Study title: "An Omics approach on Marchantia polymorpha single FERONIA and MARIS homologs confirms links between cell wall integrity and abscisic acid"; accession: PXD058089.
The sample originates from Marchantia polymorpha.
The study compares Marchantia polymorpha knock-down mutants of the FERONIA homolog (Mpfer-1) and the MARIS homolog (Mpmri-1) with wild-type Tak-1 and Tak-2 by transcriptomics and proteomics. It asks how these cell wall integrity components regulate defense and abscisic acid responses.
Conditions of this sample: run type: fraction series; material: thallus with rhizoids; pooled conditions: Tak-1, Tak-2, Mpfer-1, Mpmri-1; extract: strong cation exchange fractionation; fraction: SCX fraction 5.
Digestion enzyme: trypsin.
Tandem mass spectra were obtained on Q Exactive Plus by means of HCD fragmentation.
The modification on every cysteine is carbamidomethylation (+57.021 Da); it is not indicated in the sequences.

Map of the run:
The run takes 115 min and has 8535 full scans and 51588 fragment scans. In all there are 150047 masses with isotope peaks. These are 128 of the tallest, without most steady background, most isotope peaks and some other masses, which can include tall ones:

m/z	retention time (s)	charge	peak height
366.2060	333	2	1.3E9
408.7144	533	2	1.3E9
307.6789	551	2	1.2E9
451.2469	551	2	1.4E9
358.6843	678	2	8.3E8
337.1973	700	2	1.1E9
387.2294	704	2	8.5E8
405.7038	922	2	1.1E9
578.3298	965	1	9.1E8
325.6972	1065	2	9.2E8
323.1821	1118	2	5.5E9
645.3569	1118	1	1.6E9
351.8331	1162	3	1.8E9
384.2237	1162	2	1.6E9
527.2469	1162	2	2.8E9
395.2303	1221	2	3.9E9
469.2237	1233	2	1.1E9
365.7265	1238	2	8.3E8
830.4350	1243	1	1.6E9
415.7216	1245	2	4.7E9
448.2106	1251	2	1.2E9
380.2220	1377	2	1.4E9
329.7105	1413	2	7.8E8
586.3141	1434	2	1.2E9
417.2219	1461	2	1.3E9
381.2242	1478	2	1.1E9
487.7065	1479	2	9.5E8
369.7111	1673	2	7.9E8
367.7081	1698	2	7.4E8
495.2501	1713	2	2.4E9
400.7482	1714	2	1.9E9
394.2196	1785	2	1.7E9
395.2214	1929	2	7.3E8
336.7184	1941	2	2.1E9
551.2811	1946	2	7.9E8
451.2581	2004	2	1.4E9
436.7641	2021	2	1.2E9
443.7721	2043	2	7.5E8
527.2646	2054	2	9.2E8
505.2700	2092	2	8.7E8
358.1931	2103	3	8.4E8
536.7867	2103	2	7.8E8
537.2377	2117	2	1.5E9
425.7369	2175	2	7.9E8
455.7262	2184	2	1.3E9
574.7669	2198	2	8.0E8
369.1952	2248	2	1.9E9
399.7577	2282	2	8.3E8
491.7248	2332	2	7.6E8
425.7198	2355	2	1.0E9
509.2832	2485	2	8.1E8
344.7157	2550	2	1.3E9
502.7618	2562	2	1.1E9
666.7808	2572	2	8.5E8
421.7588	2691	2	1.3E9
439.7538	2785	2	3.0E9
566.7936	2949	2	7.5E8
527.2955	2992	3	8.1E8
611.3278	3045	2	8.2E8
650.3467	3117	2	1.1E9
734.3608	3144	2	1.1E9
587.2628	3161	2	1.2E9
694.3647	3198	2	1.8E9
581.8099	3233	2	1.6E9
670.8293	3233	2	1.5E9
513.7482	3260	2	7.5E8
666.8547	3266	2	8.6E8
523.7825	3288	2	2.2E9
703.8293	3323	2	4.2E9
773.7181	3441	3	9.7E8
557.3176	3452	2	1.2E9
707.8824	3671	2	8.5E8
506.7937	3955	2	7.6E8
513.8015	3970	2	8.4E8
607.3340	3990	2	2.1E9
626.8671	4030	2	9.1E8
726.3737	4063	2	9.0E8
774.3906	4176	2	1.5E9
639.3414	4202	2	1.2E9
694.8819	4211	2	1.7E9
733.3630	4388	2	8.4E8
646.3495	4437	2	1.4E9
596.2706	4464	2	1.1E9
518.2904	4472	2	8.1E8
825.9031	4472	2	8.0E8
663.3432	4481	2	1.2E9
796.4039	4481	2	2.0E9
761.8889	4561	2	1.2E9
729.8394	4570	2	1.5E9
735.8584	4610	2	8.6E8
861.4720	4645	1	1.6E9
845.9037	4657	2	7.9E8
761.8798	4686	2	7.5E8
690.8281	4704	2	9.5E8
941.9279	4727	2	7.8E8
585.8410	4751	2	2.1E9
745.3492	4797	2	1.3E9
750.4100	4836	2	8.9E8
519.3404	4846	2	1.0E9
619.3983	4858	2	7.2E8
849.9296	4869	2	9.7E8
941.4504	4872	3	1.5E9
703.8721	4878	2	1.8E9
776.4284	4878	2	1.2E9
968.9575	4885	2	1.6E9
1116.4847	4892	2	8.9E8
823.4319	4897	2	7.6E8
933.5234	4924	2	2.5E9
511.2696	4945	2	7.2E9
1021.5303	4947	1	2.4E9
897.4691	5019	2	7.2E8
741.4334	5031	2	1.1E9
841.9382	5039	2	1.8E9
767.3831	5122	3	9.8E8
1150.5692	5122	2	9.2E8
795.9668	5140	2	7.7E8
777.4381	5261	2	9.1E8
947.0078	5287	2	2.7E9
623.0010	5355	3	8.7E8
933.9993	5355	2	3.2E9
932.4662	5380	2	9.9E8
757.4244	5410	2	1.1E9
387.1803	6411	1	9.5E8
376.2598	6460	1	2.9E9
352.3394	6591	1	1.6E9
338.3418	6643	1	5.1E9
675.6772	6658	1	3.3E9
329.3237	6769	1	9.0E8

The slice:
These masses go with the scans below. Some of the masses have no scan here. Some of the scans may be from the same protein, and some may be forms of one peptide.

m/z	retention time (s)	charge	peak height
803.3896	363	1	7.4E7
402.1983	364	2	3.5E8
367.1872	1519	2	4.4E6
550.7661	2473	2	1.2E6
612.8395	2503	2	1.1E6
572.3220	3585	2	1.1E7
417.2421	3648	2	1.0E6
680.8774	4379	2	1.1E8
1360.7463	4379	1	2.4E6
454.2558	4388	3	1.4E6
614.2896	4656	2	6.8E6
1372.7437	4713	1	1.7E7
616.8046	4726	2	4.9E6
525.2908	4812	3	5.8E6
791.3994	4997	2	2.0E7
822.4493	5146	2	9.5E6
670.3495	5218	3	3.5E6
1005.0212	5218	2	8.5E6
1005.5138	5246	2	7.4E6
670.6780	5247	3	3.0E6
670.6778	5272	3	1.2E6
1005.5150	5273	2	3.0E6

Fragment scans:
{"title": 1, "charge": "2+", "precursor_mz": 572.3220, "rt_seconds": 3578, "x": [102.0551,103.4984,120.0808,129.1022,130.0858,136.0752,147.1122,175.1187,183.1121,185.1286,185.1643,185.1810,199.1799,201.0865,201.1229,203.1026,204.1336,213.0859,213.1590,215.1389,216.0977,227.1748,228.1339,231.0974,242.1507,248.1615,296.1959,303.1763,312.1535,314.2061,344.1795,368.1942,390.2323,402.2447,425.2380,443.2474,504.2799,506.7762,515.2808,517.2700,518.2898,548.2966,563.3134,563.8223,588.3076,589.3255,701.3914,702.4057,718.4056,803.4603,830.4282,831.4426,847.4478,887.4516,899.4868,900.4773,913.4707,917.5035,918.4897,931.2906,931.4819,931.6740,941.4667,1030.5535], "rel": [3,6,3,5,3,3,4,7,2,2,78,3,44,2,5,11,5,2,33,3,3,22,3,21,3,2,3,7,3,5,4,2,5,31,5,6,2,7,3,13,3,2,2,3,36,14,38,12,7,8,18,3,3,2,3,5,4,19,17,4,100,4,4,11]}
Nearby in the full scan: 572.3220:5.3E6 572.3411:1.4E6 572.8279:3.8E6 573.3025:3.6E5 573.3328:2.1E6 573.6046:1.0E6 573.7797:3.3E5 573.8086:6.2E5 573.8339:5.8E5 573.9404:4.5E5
Suggested sequence: IVTELADVGAR, almost certain, 99%
Interpreted peaks:
- 931.48: y9
- 185.16: a2
- 701.39: y7
- 588.31: y6
- 213.16: b2
- 402.24: y4
- 231.10: int TE
- 830.43: y8
- 517.27: y5
- 1030.55: y10
- 203.10: int TE-CO
- 506.78: y10-H2O 2+
- 175.12: y1
- 303.18: y3
- 443.25: b4
- 425.24: b4-H2O
- 314.21: b3
- 201.12: int VT
- 344.18: int TEL
- 913.47: y9-H2O
- 296.20: b3-H2O
- 102.06: immonium E
- 228.13: int VGA
- 563.31: prec-H2O 2+
- 183.11: int VT-H2O
- 213.09: int TE-H2O
- 185.13: int LA

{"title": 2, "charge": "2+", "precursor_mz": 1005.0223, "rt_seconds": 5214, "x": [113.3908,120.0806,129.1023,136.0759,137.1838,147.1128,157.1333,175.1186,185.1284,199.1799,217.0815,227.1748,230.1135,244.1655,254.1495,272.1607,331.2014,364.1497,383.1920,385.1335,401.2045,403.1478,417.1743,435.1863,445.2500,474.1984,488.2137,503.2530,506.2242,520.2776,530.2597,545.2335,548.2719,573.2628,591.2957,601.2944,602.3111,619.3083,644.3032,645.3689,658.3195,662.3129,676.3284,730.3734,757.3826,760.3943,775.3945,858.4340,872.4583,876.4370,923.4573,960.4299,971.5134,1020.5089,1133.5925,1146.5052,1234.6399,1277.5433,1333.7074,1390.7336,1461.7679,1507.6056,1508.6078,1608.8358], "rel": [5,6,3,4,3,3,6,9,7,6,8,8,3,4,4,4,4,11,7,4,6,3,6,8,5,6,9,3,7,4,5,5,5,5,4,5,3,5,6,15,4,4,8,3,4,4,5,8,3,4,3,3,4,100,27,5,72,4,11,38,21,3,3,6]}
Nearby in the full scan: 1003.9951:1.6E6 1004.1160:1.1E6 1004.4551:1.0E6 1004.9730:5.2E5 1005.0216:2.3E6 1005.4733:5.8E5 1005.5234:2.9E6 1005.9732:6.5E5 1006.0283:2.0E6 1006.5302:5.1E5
Suggested sequence: ALSEFAGVTLPYDTVNGVR, almost certain, 99%
Interpreted peaks:
- 1020.51: y9
- 1234.64: y11
- 1390.73: y13
- 1133.59: y10
- 1461.77: y14
- 645.37: y6
- 1333.71: y12
- 364.15: int SEF
- 175.12: y1
- 435.19: int SEFA
- 217.08: int SE
- 858.43: b9-H2O
- 676.33: b7
- 185.13: b2
- 383.19: b4-H2O
- 1608.84: y15
- 120.08: immonium F
- 401.20: b4
- 157.13: a2
- 775.39: b8
- 601.29: b6-H2O
- 530.26: b5-H2O
- 619.31: b6
- 548.27: b5
- 445.25: y4
- 658.32: b7-H2O
- 254.15: b3-H2O
- 136.08: immonium Y
- 757.38: b8-H2O
- 876.44: b9
- 520.28: a5
- 760.39: y7
- 244.17: a3
- 272.16: b3
- 971.51: b10-H2O
- 923.46: y8

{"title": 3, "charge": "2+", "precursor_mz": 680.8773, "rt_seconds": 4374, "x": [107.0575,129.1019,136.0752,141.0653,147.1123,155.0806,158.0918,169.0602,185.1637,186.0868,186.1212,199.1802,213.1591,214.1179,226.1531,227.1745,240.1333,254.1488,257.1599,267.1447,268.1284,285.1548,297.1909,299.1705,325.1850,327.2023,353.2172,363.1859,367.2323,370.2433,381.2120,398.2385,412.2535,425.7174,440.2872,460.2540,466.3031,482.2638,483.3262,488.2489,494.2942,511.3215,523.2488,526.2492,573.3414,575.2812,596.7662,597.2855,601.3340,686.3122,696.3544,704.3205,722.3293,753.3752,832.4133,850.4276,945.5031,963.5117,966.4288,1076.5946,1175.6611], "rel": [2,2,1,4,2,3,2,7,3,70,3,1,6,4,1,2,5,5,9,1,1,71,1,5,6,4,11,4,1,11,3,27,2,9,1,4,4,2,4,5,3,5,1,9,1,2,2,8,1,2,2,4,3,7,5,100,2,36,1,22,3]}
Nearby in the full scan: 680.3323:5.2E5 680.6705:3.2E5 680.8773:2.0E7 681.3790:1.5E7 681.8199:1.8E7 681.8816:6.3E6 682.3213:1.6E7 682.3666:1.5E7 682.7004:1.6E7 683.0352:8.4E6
Suggested sequence: ANVILPGVAYSEK, almost certain, 99%
Interpreted peaks:
- 850.43: y8
- 285.15: b3
- 186.09: b2
- 963.51: y9
- 398.24: b4
- 1076.59: y10
- 370.24: a4
- 257.16: a3
- 526.25: y4
- 425.72: y8 2+
- 597.29: y5
- 169.06: b2-NH3
- 753.38: y7
- 325.19: int PGVA
- 213.16: int VI
- 488.25: int PGVAY
- 254.15: int PGV
- 832.41: y8-H2O
- 511.32: b5
- 363.19: y3
- 327.20: int NVI
- 214.12: int NV
- 483.33: a5
- 381.21: b4-NH3
- 1175.66: y11
- 185.16: int VI-CO
- 186.12: int NV-CO
- 494.29: b5-NH3
- 155.08: int PG
- 482.26: y9 2+
- 147.11: y1
- 158.09: a2
- 575.28: int PGVAYS
- 696.35: y6
- 945.50: y9-H2O
- 129.10: y1-H2O
- 227.17: int IL
- 199.18: int IL-CO
- 136.08: immonium Y
- 267.14: b3-H2O
- 440.29: int NVIL
- 367.23: int LPGV
- 268.13: b3-NH3

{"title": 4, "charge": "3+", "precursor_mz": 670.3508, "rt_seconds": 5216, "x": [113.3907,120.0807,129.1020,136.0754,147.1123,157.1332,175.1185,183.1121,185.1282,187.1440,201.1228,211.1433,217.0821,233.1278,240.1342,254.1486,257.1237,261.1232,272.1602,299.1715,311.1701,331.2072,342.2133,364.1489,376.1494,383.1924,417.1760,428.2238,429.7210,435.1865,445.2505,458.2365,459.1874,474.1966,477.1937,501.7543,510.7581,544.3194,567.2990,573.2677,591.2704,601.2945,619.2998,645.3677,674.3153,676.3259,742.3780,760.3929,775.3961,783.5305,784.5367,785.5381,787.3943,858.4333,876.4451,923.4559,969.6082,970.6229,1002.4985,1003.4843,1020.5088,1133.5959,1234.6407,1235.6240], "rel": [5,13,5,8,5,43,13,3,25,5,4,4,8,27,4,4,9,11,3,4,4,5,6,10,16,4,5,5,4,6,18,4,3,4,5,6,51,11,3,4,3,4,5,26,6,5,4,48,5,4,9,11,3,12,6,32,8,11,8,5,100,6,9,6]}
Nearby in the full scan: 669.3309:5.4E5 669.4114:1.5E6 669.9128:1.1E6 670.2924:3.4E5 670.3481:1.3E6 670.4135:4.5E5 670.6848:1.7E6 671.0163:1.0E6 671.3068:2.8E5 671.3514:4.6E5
The same neutral mass as scan 2, in a different charge state and at about the same time. The peaks in common include that scan's y1, y4, y6, y7, y8, y9, y10 and y11.
Suggested sequence: ALSEFAGVTLPYDTVNGVR, almost certain, 99%
Interpreted peaks:
- 1020.51: y9
- 510.76: y9 2+
- 760.39: y7
- 157.13: a2
- 923.46: y8
- 233.13: int PY-CO
- 645.37: y6
- 185.13: b2
- 445.25: y4
- 376.15: int PYD
- 120.08: immonium F
- 175.12: y1
- 858.43: b9-H2O
- 544.32: y5
- 261.12: int PY
- 364.15: int SEF
- 1234.64: y11
- 1002.50: y9-H2O
- 136.08: immonium Y
- 217.08: int SE
- 501.75: y9-H2O 2+
- 876.45: b9
- 1133.60: y10
- 435.19: int SEFA
- 331.21: y3
- 676.33: b7
- 428.22: y4-NH3
- 775.40: b8
- 477.19: int PYDT
- 1003.48: y9-NH3
- 254.15: b3-H2O
- 383.19: b4-H2O
- 201.12: int LS
- 211.14: int LP
- 742.38: y7-H2O
- 601.29: b6-H2O
- 272.16: b3
- 567.30: y10 2+
- 183.11: int LS-H2O

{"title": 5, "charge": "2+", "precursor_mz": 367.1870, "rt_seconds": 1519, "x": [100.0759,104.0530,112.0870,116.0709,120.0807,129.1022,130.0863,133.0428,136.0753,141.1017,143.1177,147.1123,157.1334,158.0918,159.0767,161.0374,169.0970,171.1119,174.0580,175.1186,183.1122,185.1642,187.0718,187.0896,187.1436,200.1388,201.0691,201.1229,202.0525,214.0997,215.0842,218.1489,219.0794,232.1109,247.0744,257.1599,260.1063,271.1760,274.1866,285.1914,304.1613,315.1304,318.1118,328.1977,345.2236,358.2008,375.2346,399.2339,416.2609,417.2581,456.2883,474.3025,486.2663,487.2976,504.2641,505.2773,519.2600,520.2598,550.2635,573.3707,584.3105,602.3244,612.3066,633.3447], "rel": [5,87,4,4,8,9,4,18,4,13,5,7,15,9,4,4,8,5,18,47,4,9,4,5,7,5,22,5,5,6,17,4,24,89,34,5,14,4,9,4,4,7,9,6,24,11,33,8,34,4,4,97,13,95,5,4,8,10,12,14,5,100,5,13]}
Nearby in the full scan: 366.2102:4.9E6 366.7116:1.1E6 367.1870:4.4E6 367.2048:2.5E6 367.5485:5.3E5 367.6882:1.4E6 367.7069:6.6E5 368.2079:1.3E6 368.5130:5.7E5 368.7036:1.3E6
Suggested sequence: MDAAGLR, almost certain, 99%
Interpreted peaks:
- 602.32: y6
- 487.30: y5
- 104.05: immonium M
- 175.12: y1
- 247.07: b2
- 416.26: y4
- 345.22: y3
- 219.08: a2
- 158.09: y1-NH3
- 318.11: b3
- 399.23: y4-NH3
- 315.13: int DAAG
- 328.20: y3-NH3
- 171.11: int GL
- 143.12: int GL-CO
- 584.31: y6-H2O
- 271.18: y2-NH3
- 112.09: immonium R-NH3
- 187.07: int DA
- 159.08: int DA-CO

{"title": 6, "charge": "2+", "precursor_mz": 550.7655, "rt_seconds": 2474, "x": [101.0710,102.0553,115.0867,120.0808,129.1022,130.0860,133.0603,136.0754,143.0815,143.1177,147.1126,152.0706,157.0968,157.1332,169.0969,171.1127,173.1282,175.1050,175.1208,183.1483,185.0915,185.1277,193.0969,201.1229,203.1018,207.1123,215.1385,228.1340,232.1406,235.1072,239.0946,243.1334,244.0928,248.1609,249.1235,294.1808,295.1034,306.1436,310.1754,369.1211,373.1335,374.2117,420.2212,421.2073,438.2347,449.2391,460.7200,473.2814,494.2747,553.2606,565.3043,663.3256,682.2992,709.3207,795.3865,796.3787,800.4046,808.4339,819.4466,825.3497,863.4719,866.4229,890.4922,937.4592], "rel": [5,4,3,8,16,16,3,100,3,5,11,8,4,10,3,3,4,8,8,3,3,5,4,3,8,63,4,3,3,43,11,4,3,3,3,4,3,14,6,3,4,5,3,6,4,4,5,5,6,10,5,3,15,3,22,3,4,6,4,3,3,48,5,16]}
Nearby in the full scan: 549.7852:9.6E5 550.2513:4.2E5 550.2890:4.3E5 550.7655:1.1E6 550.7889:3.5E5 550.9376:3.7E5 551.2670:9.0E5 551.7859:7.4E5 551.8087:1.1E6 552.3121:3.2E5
Suggested sequence: YAALEDQYK, almost certain, 99%
Interpreted peaks:
- 136.08: immonium Y
- 207.11: a2
- 866.42: y7
- 235.11: b2
- 795.39: y6
- 130.09: y1-NH3
- 937.46: y8
- 129.10: y1-H2O
- 682.30: y5
- 306.14: b3
- 147.11: y1
- 553.26: y4
- 157.13: int AL-CO
- 421.21: y3-NH3
- 310.18: y2
- 101.07: immonium Q
- 460.72: y8-NH3 2+
- 185.13: int AL
- 438.23: y3
- 373.13: int EDQ
- 243.13: int LE
- 102.06: immonium E
- 215.14: int LE-CO
- 420.22: y3-H2O
- 115.09: int AA-CO
- 244.09: int DQ
- 143.08: int AA

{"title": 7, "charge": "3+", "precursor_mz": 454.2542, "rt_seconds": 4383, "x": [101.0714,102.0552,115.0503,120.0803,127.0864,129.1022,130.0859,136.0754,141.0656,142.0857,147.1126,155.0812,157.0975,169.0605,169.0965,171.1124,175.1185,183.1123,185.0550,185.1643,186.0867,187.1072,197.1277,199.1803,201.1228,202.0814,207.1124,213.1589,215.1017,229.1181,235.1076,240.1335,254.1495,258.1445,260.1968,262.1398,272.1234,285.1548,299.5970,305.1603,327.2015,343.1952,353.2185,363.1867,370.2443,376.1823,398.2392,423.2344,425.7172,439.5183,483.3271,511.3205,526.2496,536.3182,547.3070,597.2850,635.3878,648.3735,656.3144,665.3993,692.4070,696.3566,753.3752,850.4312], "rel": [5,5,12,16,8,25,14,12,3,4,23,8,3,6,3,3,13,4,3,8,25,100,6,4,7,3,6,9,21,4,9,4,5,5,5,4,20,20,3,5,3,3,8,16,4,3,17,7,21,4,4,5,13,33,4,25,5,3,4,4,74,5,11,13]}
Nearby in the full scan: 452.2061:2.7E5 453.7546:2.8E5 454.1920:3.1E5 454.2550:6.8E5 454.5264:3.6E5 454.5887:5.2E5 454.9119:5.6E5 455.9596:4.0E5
Same neutral mass as scan 3, in a different charge state and at about the same time. Recurring here: scan 3's y1, y3, y4, y5, y6, y7, y8 and y8 2+.
Suggested sequence: ANVILPGVAYSEK, almost certain, 99%
Interpreted peaks:
- 597.29: y5
- 186.09: b2
- 129.10: y1-H2O
- 147.11: y1
- 425.72: y8 2+
- 285.15: b3
- 398.24: b4
- 363.19: y3
- 130.09: y1-NH3
- 526.25: y4
- 850.43: y8
- 136.08: immonium Y
- 753.38: y7
- 169.06: b2-NH3
- 258.14: y2-H2O
- 511.32: b5
- 254.15: int PGV
- 696.36: y6
- 102.06: immonium E
- 483.33: a5
- 370.24: a4
- 665.40: b7
- 327.20: int NVI
- 648.37: b7-NH3
Apparently also in the isolation window: DVGVLTFR [z=2] - y1 175.12, b2 215.10, b3 272.12, y3 423.23, y4 536.32, y5 635.39, y6 692.41

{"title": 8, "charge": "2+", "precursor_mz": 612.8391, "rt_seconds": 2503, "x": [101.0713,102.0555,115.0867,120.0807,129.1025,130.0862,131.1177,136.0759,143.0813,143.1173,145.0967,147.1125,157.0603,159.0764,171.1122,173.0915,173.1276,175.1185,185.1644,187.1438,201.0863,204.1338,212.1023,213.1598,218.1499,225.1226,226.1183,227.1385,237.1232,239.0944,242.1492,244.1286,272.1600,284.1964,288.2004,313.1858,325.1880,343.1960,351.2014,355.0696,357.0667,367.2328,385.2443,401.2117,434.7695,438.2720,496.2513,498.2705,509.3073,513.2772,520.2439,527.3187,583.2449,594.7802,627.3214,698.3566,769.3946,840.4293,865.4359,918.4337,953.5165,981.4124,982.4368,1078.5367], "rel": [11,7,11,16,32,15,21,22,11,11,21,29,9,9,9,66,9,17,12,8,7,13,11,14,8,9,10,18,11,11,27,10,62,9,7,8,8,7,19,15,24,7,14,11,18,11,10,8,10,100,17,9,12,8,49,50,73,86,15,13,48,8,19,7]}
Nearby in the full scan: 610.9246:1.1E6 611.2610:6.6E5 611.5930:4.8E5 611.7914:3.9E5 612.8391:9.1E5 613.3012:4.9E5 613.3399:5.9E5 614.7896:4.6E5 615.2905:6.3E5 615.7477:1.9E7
Suggested sequence: TAVLAAANPPSGR, almost certain, 99%
Interpreted peaks:
- 513.28: y5
- 840.43: y9
- 769.39: y8
- 173.09: b2
- 272.16: b3
- 698.36: y7
- 627.32: y6
- 953.52: y10
- 145.10: a2
- 175.12: y1
- 213.16: int VL
- 385.24: b4
- 185.16: int VL-CO
- 438.27: b5-H2O
- 115.09: int AA-CO
- 143.12: int AV-CO
- 212.10: int NP
- 143.08: int AA
- 509.31: b6-H2O
- 496.25: y5-NH3
- 171.11: int AV
- 284.20: int AVL
- 527.32: b6
- 367.23: b4-H2O

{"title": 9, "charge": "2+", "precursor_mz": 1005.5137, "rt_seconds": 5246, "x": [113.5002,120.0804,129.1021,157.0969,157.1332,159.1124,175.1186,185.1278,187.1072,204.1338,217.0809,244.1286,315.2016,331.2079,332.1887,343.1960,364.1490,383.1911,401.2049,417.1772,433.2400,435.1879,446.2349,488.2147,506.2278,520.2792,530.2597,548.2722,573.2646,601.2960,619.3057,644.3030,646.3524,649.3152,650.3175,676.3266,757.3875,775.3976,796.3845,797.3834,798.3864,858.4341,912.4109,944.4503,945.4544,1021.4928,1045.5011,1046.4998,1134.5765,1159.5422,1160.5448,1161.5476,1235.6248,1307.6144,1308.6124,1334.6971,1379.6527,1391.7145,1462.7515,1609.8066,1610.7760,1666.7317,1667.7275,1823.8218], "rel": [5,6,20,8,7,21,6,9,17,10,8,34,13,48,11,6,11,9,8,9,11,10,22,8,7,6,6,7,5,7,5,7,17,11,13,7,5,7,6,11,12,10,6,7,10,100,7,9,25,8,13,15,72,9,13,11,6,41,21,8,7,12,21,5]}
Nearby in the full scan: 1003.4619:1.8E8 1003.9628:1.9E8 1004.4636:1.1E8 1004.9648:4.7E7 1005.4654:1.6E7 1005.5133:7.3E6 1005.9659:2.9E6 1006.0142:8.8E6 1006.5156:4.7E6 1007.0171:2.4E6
Compared with scan 4, the neutral mass is about 0.98 Da heavier. Recurring here: that scan's b2, b7, b8, y1 and y3. Shifted by that mass: that scan's y4 to 446.23, y6 to 646.35, y9 to 1021.49, y10 to 1134.58, y11 to 1235.62.
Suggested sequence: ALSEFAGVTLPYDTVN(+0.98)GVR, almost certain, 98%
Interpreted peaks:
- 1021.49: y9
- 1235.62: y11
- 331.21: y3
- 1391.71: y13
- 1134.58: y10
- 446.23: y4
- 1462.75: y14
- 129.10: int GV-CO
- 646.35: y6
- 364.15: int SEF
- 1334.70: y12
- 435.19: int SEFA
- 858.43: b9-H2O
- 383.19: b4-H2O
- 185.13: b2
- 1609.81: y15
- 217.08: int SE
- 157.10: int GV
- 401.20: b4
- 676.33: b7
- 601.30: b6-H2O
- 157.13: a2
- 548.27: b5
- 775.40: b8
- 175.12: y1
- 530.26: b5-H2O
- 120.08: immonium F
- 520.28: a5
- 757.39: b8-H2O
- 619.31: b6

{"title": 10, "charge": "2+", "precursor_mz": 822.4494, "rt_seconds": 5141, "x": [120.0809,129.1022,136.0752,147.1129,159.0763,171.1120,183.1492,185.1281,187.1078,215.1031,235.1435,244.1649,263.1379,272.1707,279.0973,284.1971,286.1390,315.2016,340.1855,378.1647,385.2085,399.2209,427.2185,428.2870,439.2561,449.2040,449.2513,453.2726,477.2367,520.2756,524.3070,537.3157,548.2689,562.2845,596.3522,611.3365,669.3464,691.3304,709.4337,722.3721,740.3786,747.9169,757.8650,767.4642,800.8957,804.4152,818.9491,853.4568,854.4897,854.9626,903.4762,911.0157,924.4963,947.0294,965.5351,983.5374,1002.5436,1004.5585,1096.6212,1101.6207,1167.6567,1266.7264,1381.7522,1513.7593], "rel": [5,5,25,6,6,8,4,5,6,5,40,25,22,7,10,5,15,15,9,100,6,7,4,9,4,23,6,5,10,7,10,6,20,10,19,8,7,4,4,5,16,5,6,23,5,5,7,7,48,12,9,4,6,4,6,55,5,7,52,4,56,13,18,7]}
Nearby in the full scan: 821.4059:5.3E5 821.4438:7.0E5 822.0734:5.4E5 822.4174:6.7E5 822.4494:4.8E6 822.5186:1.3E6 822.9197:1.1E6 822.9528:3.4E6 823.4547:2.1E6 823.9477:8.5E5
Suggested sequence: VYDVAIESPLELAPK, almost certain, 99%
Interpreted peaks:
- 378.16: b3
- 1167.66: y11
- 983.54: y9
- 1096.62: y10
- 854.49: y8
- 235.14: a2
- 136.08: immonium Y
- 244.16: y2
- 767.46: y7
- 449.20: int YDVA
- 263.14: b2
- 548.27: b5
- 1381.75: y13
- 286.14: int DVA
- 315.20: y3
- 1266.73: y12
- 524.31: int PLELA
- 279.10: int YD
- 477.24: b4
- 340.19: int PLE
- 428.29: y4
- 171.11: int VA
- 399.22: int DVAI
- 520.28: a5
- 187.11: int DV-CO
- 147.11: y1
- 965.54: y9-H2O
- 284.20: int VAI
- 185.13: int AI
- 215.10: int DV
- 453.27: int PLEL
- 129.10: y1-H2O
- 427.22: int IESP

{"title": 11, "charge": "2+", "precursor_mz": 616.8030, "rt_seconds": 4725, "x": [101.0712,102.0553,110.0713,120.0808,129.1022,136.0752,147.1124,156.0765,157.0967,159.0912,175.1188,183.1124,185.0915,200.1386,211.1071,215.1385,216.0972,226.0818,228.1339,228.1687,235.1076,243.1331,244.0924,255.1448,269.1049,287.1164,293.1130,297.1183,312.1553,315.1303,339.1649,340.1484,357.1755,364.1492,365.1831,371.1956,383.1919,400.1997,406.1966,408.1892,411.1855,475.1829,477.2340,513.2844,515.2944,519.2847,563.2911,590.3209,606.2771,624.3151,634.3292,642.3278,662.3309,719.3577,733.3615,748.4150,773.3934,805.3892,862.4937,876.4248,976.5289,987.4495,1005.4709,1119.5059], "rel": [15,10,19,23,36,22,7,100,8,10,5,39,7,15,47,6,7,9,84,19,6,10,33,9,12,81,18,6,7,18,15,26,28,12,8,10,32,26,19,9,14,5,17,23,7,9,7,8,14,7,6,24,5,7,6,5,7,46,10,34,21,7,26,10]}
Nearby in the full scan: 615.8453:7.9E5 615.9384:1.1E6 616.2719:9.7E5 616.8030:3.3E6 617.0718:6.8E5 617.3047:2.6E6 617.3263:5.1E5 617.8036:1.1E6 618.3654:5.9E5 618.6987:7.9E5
Suggested sequence: LNEAYELIMH, almost certain, 99%
Interpreted peaks:
- 156.08: y1
- 228.13: b2
- 287.12: y2
- 211.11: b2-NH3
- 805.39: y6
- 876.42: y7
- 244.09: int NE
- 357.18: b3
- 1005.47: y8
- 400.20: y3
- 340.15: b3-NH3
- 642.33: y5
- 513.28: y4
- 136.08: immonium Y
- 110.07: immonium H
- 406.20: int YEL
- 315.13: int NEA
- 293.11: int YE
- 477.23: int AYEL
- 339.16: b3-H2O
- 200.14: a2
- 411.19: b4-NH3
- 364.15: int EAY
- 269.10: y2-H2O
- 243.13: int EL
- 1119.51: y9
- 102.06: immonium E
- 226.08: int NE-H2O
- 216.10: int NE-CO
- 624.32: y5-H2O
- 987.45: y8-H2O
- 235.11: int AY
- 297.12: int NEA-H2O
- 215.14: int EL-CO

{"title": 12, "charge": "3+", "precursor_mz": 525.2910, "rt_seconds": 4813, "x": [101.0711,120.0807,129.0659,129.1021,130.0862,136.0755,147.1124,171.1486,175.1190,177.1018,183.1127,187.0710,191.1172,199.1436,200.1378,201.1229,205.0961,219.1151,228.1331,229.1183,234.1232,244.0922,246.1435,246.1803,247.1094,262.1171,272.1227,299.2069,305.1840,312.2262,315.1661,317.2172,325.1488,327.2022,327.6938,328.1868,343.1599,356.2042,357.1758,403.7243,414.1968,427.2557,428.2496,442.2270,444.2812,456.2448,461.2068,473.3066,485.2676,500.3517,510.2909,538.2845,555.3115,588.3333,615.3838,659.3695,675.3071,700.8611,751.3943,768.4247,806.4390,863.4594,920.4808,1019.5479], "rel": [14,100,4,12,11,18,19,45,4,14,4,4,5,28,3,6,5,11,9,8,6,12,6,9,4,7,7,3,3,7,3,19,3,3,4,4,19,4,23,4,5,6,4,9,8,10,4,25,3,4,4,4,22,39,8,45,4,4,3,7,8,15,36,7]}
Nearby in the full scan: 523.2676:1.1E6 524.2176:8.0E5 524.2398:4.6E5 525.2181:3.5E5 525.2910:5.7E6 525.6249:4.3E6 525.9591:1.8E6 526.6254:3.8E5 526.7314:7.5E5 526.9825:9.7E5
Suggested sequence: VVLDQVGGFADGVAVK, almost certain, 99%
Interpreted peaks:
- 120.08: immonium F
- 659.37: y7
- 171.15: a2
- 588.33: y6
- 920.48: y10
- 199.14: b2
- 473.31: y5
- 357.18: int LDQ
- 555.31: b5
- 317.22: y3
- 147.11: y1
- 343.16: int DQV
- 863.46: y9
- 101.07: immonium Q
- 177.10: int GF-CO
- 244.09: int DQ
- 129.10: y1-H2O
- 130.09: y1-NH3
- 456.24: int VLDQ
- 246.18: y2
- 228.13: int QV
- 806.44: y8
- 229.12: int LD
- 272.12: int DGV
- 312.23: b3
- 768.42: b8
- 262.12: int GGF
- 1019.55: y11
- 427.26: b4
- 201.12: int LD-CO
- 205.10: int GF
- 328.19: int VLD
- 538.28: b5-NH3
- 403.72: y8 2+
- 187.07: int AD
- 327.20: int GVAV
- 299.21: y3-H2O
- 200.14: int QV-CO
- 751.39: b8-NH3

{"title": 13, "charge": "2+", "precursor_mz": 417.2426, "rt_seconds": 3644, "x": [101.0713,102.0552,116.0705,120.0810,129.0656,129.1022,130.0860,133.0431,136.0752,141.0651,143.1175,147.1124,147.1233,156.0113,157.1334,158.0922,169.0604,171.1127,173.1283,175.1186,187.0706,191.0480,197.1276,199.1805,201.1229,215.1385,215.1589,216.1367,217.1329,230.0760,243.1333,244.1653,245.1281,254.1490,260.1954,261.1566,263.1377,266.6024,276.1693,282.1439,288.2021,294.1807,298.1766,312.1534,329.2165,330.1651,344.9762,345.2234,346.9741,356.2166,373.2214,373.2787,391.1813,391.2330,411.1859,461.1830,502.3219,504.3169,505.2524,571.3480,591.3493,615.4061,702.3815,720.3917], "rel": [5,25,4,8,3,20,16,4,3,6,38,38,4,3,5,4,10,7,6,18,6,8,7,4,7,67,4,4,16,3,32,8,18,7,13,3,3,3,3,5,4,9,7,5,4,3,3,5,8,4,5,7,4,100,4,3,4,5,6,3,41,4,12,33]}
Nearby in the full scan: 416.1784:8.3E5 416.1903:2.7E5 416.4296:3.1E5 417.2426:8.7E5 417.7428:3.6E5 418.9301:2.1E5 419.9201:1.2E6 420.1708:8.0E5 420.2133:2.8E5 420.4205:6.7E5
Suggested sequence: LESLPFK, almost certain, 99%
Interpreted peaks:
- 391.23: y3
- 215.14: a2
- 591.35: y5
- 147.11: y1
- 720.39: y6
- 243.13: b2
- 102.06: immonium E
- 129.10: y1-H2O
- 245.13: int PF
- 217.13: int PF-CO
- 130.09: y1-NH3
- 702.38: y6-H2O
- 294.18: y2
- 120.08: immonium F
- 201.12: int SL
- 298.18: int SLP
- 173.13: int SL-CO
- 504.32: y4
- 312.15: b3-H2O
- 373.22: y3-H2O
- 276.17: y2-H2O
- 330.17: b3

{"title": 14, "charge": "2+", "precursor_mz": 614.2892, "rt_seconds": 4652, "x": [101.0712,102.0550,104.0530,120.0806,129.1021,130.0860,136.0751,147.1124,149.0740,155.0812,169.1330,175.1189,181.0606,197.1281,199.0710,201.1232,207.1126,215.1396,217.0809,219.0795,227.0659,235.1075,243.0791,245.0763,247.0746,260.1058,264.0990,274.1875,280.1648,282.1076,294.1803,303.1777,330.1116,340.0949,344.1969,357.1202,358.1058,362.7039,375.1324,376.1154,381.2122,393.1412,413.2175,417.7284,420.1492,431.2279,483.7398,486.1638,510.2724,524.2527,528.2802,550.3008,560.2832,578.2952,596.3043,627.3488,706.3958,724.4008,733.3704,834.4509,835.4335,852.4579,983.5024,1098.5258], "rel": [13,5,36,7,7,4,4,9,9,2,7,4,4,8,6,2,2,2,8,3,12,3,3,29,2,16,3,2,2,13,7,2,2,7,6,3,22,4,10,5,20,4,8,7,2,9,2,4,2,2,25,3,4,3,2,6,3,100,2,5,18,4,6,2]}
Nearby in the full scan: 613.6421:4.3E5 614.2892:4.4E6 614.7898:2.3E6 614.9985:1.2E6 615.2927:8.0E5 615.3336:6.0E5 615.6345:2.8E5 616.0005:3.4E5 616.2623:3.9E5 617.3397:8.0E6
Suggested sequence: EDMQPVFSFK, almost certain, 99%
Interpreted peaks:
- 724.40: y6
- 104.05: immonium M
- 245.08: b2
- 528.28: y4
- 358.11: b3-H2O
- 381.21: y3
- 835.43: y7-NH3
- 260.11: int MQ
- 101.07: immonium Q
- 227.07: b2-H2O
- 375.13: int DMQ
- 147.11: y1
- 431.23: int PVFS
- 197.13: int PV
- 217.08: a2
- 169.13: int PV-CO
- 120.08: immonium F
- 417.73: y7-H2O 2+
- 129.10: y1-H2O
- 294.18: y2
- 627.35: y5
- 983.50: y8
- 344.20: int PVF
- 376.12: b3
- 102.06: a1
- 834.45: y7-H2O
- 362.70: y6 2+
- 130.09: y1-NH3
- 852.46: y7
- 486.16: b4-H2O
- 219.08: int DM-CO
- 706.40: y6-H2O
- 235.11: int FS
- 578.30: int PVFSF
- 247.07: int DM
- 1098.53: y9
- 510.27: y4-H2O
- 207.11: int FS-CO
- 483.74: y8-NH3 2+

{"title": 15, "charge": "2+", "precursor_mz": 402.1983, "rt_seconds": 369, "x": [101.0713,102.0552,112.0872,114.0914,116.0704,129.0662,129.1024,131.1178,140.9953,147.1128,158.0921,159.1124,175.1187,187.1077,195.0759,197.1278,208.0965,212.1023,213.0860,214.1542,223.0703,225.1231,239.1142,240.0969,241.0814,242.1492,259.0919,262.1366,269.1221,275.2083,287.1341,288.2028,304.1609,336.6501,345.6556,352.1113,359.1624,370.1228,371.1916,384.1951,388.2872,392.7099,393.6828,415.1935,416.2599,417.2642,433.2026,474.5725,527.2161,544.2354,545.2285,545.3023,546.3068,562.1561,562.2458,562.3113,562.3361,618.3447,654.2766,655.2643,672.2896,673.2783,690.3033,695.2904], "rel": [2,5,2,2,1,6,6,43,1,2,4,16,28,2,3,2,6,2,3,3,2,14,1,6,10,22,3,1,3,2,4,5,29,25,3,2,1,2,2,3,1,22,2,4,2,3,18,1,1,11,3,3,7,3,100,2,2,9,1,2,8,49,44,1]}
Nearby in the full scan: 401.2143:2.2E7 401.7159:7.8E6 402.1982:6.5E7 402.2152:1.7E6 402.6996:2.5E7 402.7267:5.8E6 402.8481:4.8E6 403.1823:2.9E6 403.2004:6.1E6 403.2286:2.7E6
Suggested sequence: AAVEEER, highly likely, 85%
Interpreted peaks:
- 562.25: y4
- 304.16: y2
- 175.12: y1
- 242.15: b3
- 433.20: y3
- 544.24: y4-H2O
- 102.06: immonium E
- 287.13: y2-NH3
- 415.19: y3-H2O
- 158.09: y1-NH3
- 214.15: a3
- 393.68: prec-NH3 2+
- 112.09: immonium R-NH3
- 371.19: b4

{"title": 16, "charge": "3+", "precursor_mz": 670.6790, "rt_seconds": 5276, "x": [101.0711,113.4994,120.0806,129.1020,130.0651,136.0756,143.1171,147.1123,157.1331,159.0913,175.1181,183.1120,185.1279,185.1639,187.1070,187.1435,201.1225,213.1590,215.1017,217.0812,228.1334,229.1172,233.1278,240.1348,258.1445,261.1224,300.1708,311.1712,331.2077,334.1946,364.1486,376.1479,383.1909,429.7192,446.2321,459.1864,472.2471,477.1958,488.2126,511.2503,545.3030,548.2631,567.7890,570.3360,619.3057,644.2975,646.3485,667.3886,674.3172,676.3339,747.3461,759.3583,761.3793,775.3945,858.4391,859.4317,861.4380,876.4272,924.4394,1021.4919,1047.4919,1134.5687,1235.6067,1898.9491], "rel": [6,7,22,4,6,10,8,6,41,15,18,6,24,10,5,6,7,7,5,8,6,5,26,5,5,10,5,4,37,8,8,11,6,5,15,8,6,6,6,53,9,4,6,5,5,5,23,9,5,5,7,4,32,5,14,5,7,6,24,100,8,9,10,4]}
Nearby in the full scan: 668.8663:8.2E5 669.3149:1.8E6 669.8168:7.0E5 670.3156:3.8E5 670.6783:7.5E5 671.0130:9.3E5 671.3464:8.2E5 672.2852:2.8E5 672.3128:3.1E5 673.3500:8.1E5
Same neutral mass as scan 9, in a different charge state and at about the same time. The peaks in common include scan 9's b8, y1, y3, y4, y6, y9, y10 and y11.
Suggested sequence: ALSEFAGVTLPYDTVN(+0.98)GVR, almost certain, 99%
Interpreted peaks:
- 1021.49: y9
- 511.25: y9 2+
- 157.13: a2
- 331.21: y3
- 761.38: y7
- 233.13: int PY-CO
- 924.44: y8
- 185.13: b2
- 646.35: y6
- 120.08: immonium F
- 175.12: y1
- 446.23: y4
- 858.44: b9-H2O
- 376.15: int PYD
- 136.08: immonium Y
- 261.12: int PY
- 1235.61: y11
- 1134.57: y10
- 545.30: y5
- 364.15: int SEF
- 217.08: int SE
- 201.12: int LS
- 477.20: int PYDT
- 383.19: b4-H2O
- 567.79: y10 2+
- 228.13: int AGV
- 183.11: int LS-H2O
- 240.13: int GVT-H2O
- 619.31: b6
- 676.33: b7
- 187.11: int VN(+0.98)-CO
- 775.39: b8
- 215.10: int VN(+0.98)
- 258.14: int GVT
- 548.26: b5

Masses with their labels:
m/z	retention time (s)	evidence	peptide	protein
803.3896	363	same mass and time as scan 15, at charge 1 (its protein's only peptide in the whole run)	AAVEEER	Uncharacterized protein (A0A176W5Z8) (rests on one peptide)
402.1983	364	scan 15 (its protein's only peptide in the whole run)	AAVEEER	Uncharacterized protein (A0A176W5Z8) (rests on one peptide)
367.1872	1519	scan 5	MDAAGLR	Threonine dehydratase (A0AAF6BAR2)
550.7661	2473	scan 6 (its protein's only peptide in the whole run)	YAALEDQYK	Uncharacterized protein (A0A176VXP3) (rests on one peptide)
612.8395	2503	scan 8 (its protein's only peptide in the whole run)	TAVLAAANPPSGR	DNA replication licensing factor MCM5 (A0AAF6AYL0) (rests on one peptide)
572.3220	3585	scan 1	IVTELADVGAR	Threonine dehydratase (A0AAF6BAR2)
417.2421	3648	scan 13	LESLPFK	NADH dehydrogenase [ubiquinone] iron-sulfur protein 1, mitochondrial (A0A176VNQ2)
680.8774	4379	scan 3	ANVILPGVAYSEK	NADH dehydrogenase [ubiquinone] iron-sulfur protein 1, mitochondrial (A0A176VNQ2)
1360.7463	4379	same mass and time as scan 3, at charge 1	ANVILPGVAYSEK	NADH dehydrogenase [ubiquinone] iron-sulfur protein 1, mitochondrial (A0A176VNQ2)
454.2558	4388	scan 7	ANVILPGVAYSEK	NADH dehydrogenase [ubiquinone] iron-sulfur protein 1, mitochondrial (A0A176VNQ2)
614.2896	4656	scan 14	EDMQPVFSFK	Threonine dehydratase (A0AAF6BAR2)
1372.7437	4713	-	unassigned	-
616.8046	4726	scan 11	LNEAYELIMH	Threonine dehydratase (A0AAF6BAR2)
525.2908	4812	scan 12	VVLDQVGGFADGVAVK	Threonine dehydratase (A0AAF6BAR2)
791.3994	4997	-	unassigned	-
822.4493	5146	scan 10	VYDVAIESPLELAPK	Threonine dehydratase (A0AAF6BAR2)
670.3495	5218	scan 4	ALSEFAGVTLPYDTVNGVR	NADH dehydrogenase [ubiquinone] iron-sulfur protein 1, mitochondrial (A0A176VNQ2)
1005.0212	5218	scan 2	ALSEFAGVTLPYDTVNGVR	NADH dehydrogenase [ubiquinone] iron-sulfur protein 1, mitochondrial (A0A176VNQ2)
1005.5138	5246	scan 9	ALSEFAGVTLPYDTVN(+0.98)GVR	NADH dehydrogenase [ubiquinone] iron-sulfur protein 1, mitochondrial (A0A176VNQ2)
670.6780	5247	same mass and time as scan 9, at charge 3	ALSEFAGVTLPYDTVN(+0.98)GVR	NADH dehydrogenase [ubiquinone] iron-sulfur protein 1, mitochondrial (A0A176VNQ2)
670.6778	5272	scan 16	ALSEFAGVTLPYDTVN(+0.98)GVR	NADH dehydrogenase [ubiquinone] iron-sulfur protein 1, mitochondrial (A0A176VNQ2)
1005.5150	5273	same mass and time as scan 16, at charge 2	ALSEFAGVTLPYDTVN(+0.98)GVR	NADH dehydrogenase [ubiquinone] iron-sulfur protein 1, mitochondrial (A0A176VNQ2)

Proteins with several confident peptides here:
- Scans 1, 5, 10, 11, 12 and 14: 6 peptides of Threonine dehydratase (Mp_4g17110, A0AAF6BAR2). These scans cover residues 179-193, 207-216, 385-400, 481-491, 553-559 and 658-667 of its 667 residues.
- Scans 2, 3, 4, 7, 9, 13 and 16: 3 peptides of NADH dehydrogenase [ubiquinone] iron-sulfur protein 1, mitochondrial (AXG93_2423s1290, A0A176VNQ2). These scans cover residues 661-673, 706-724 and 758-764 of its 793 residues.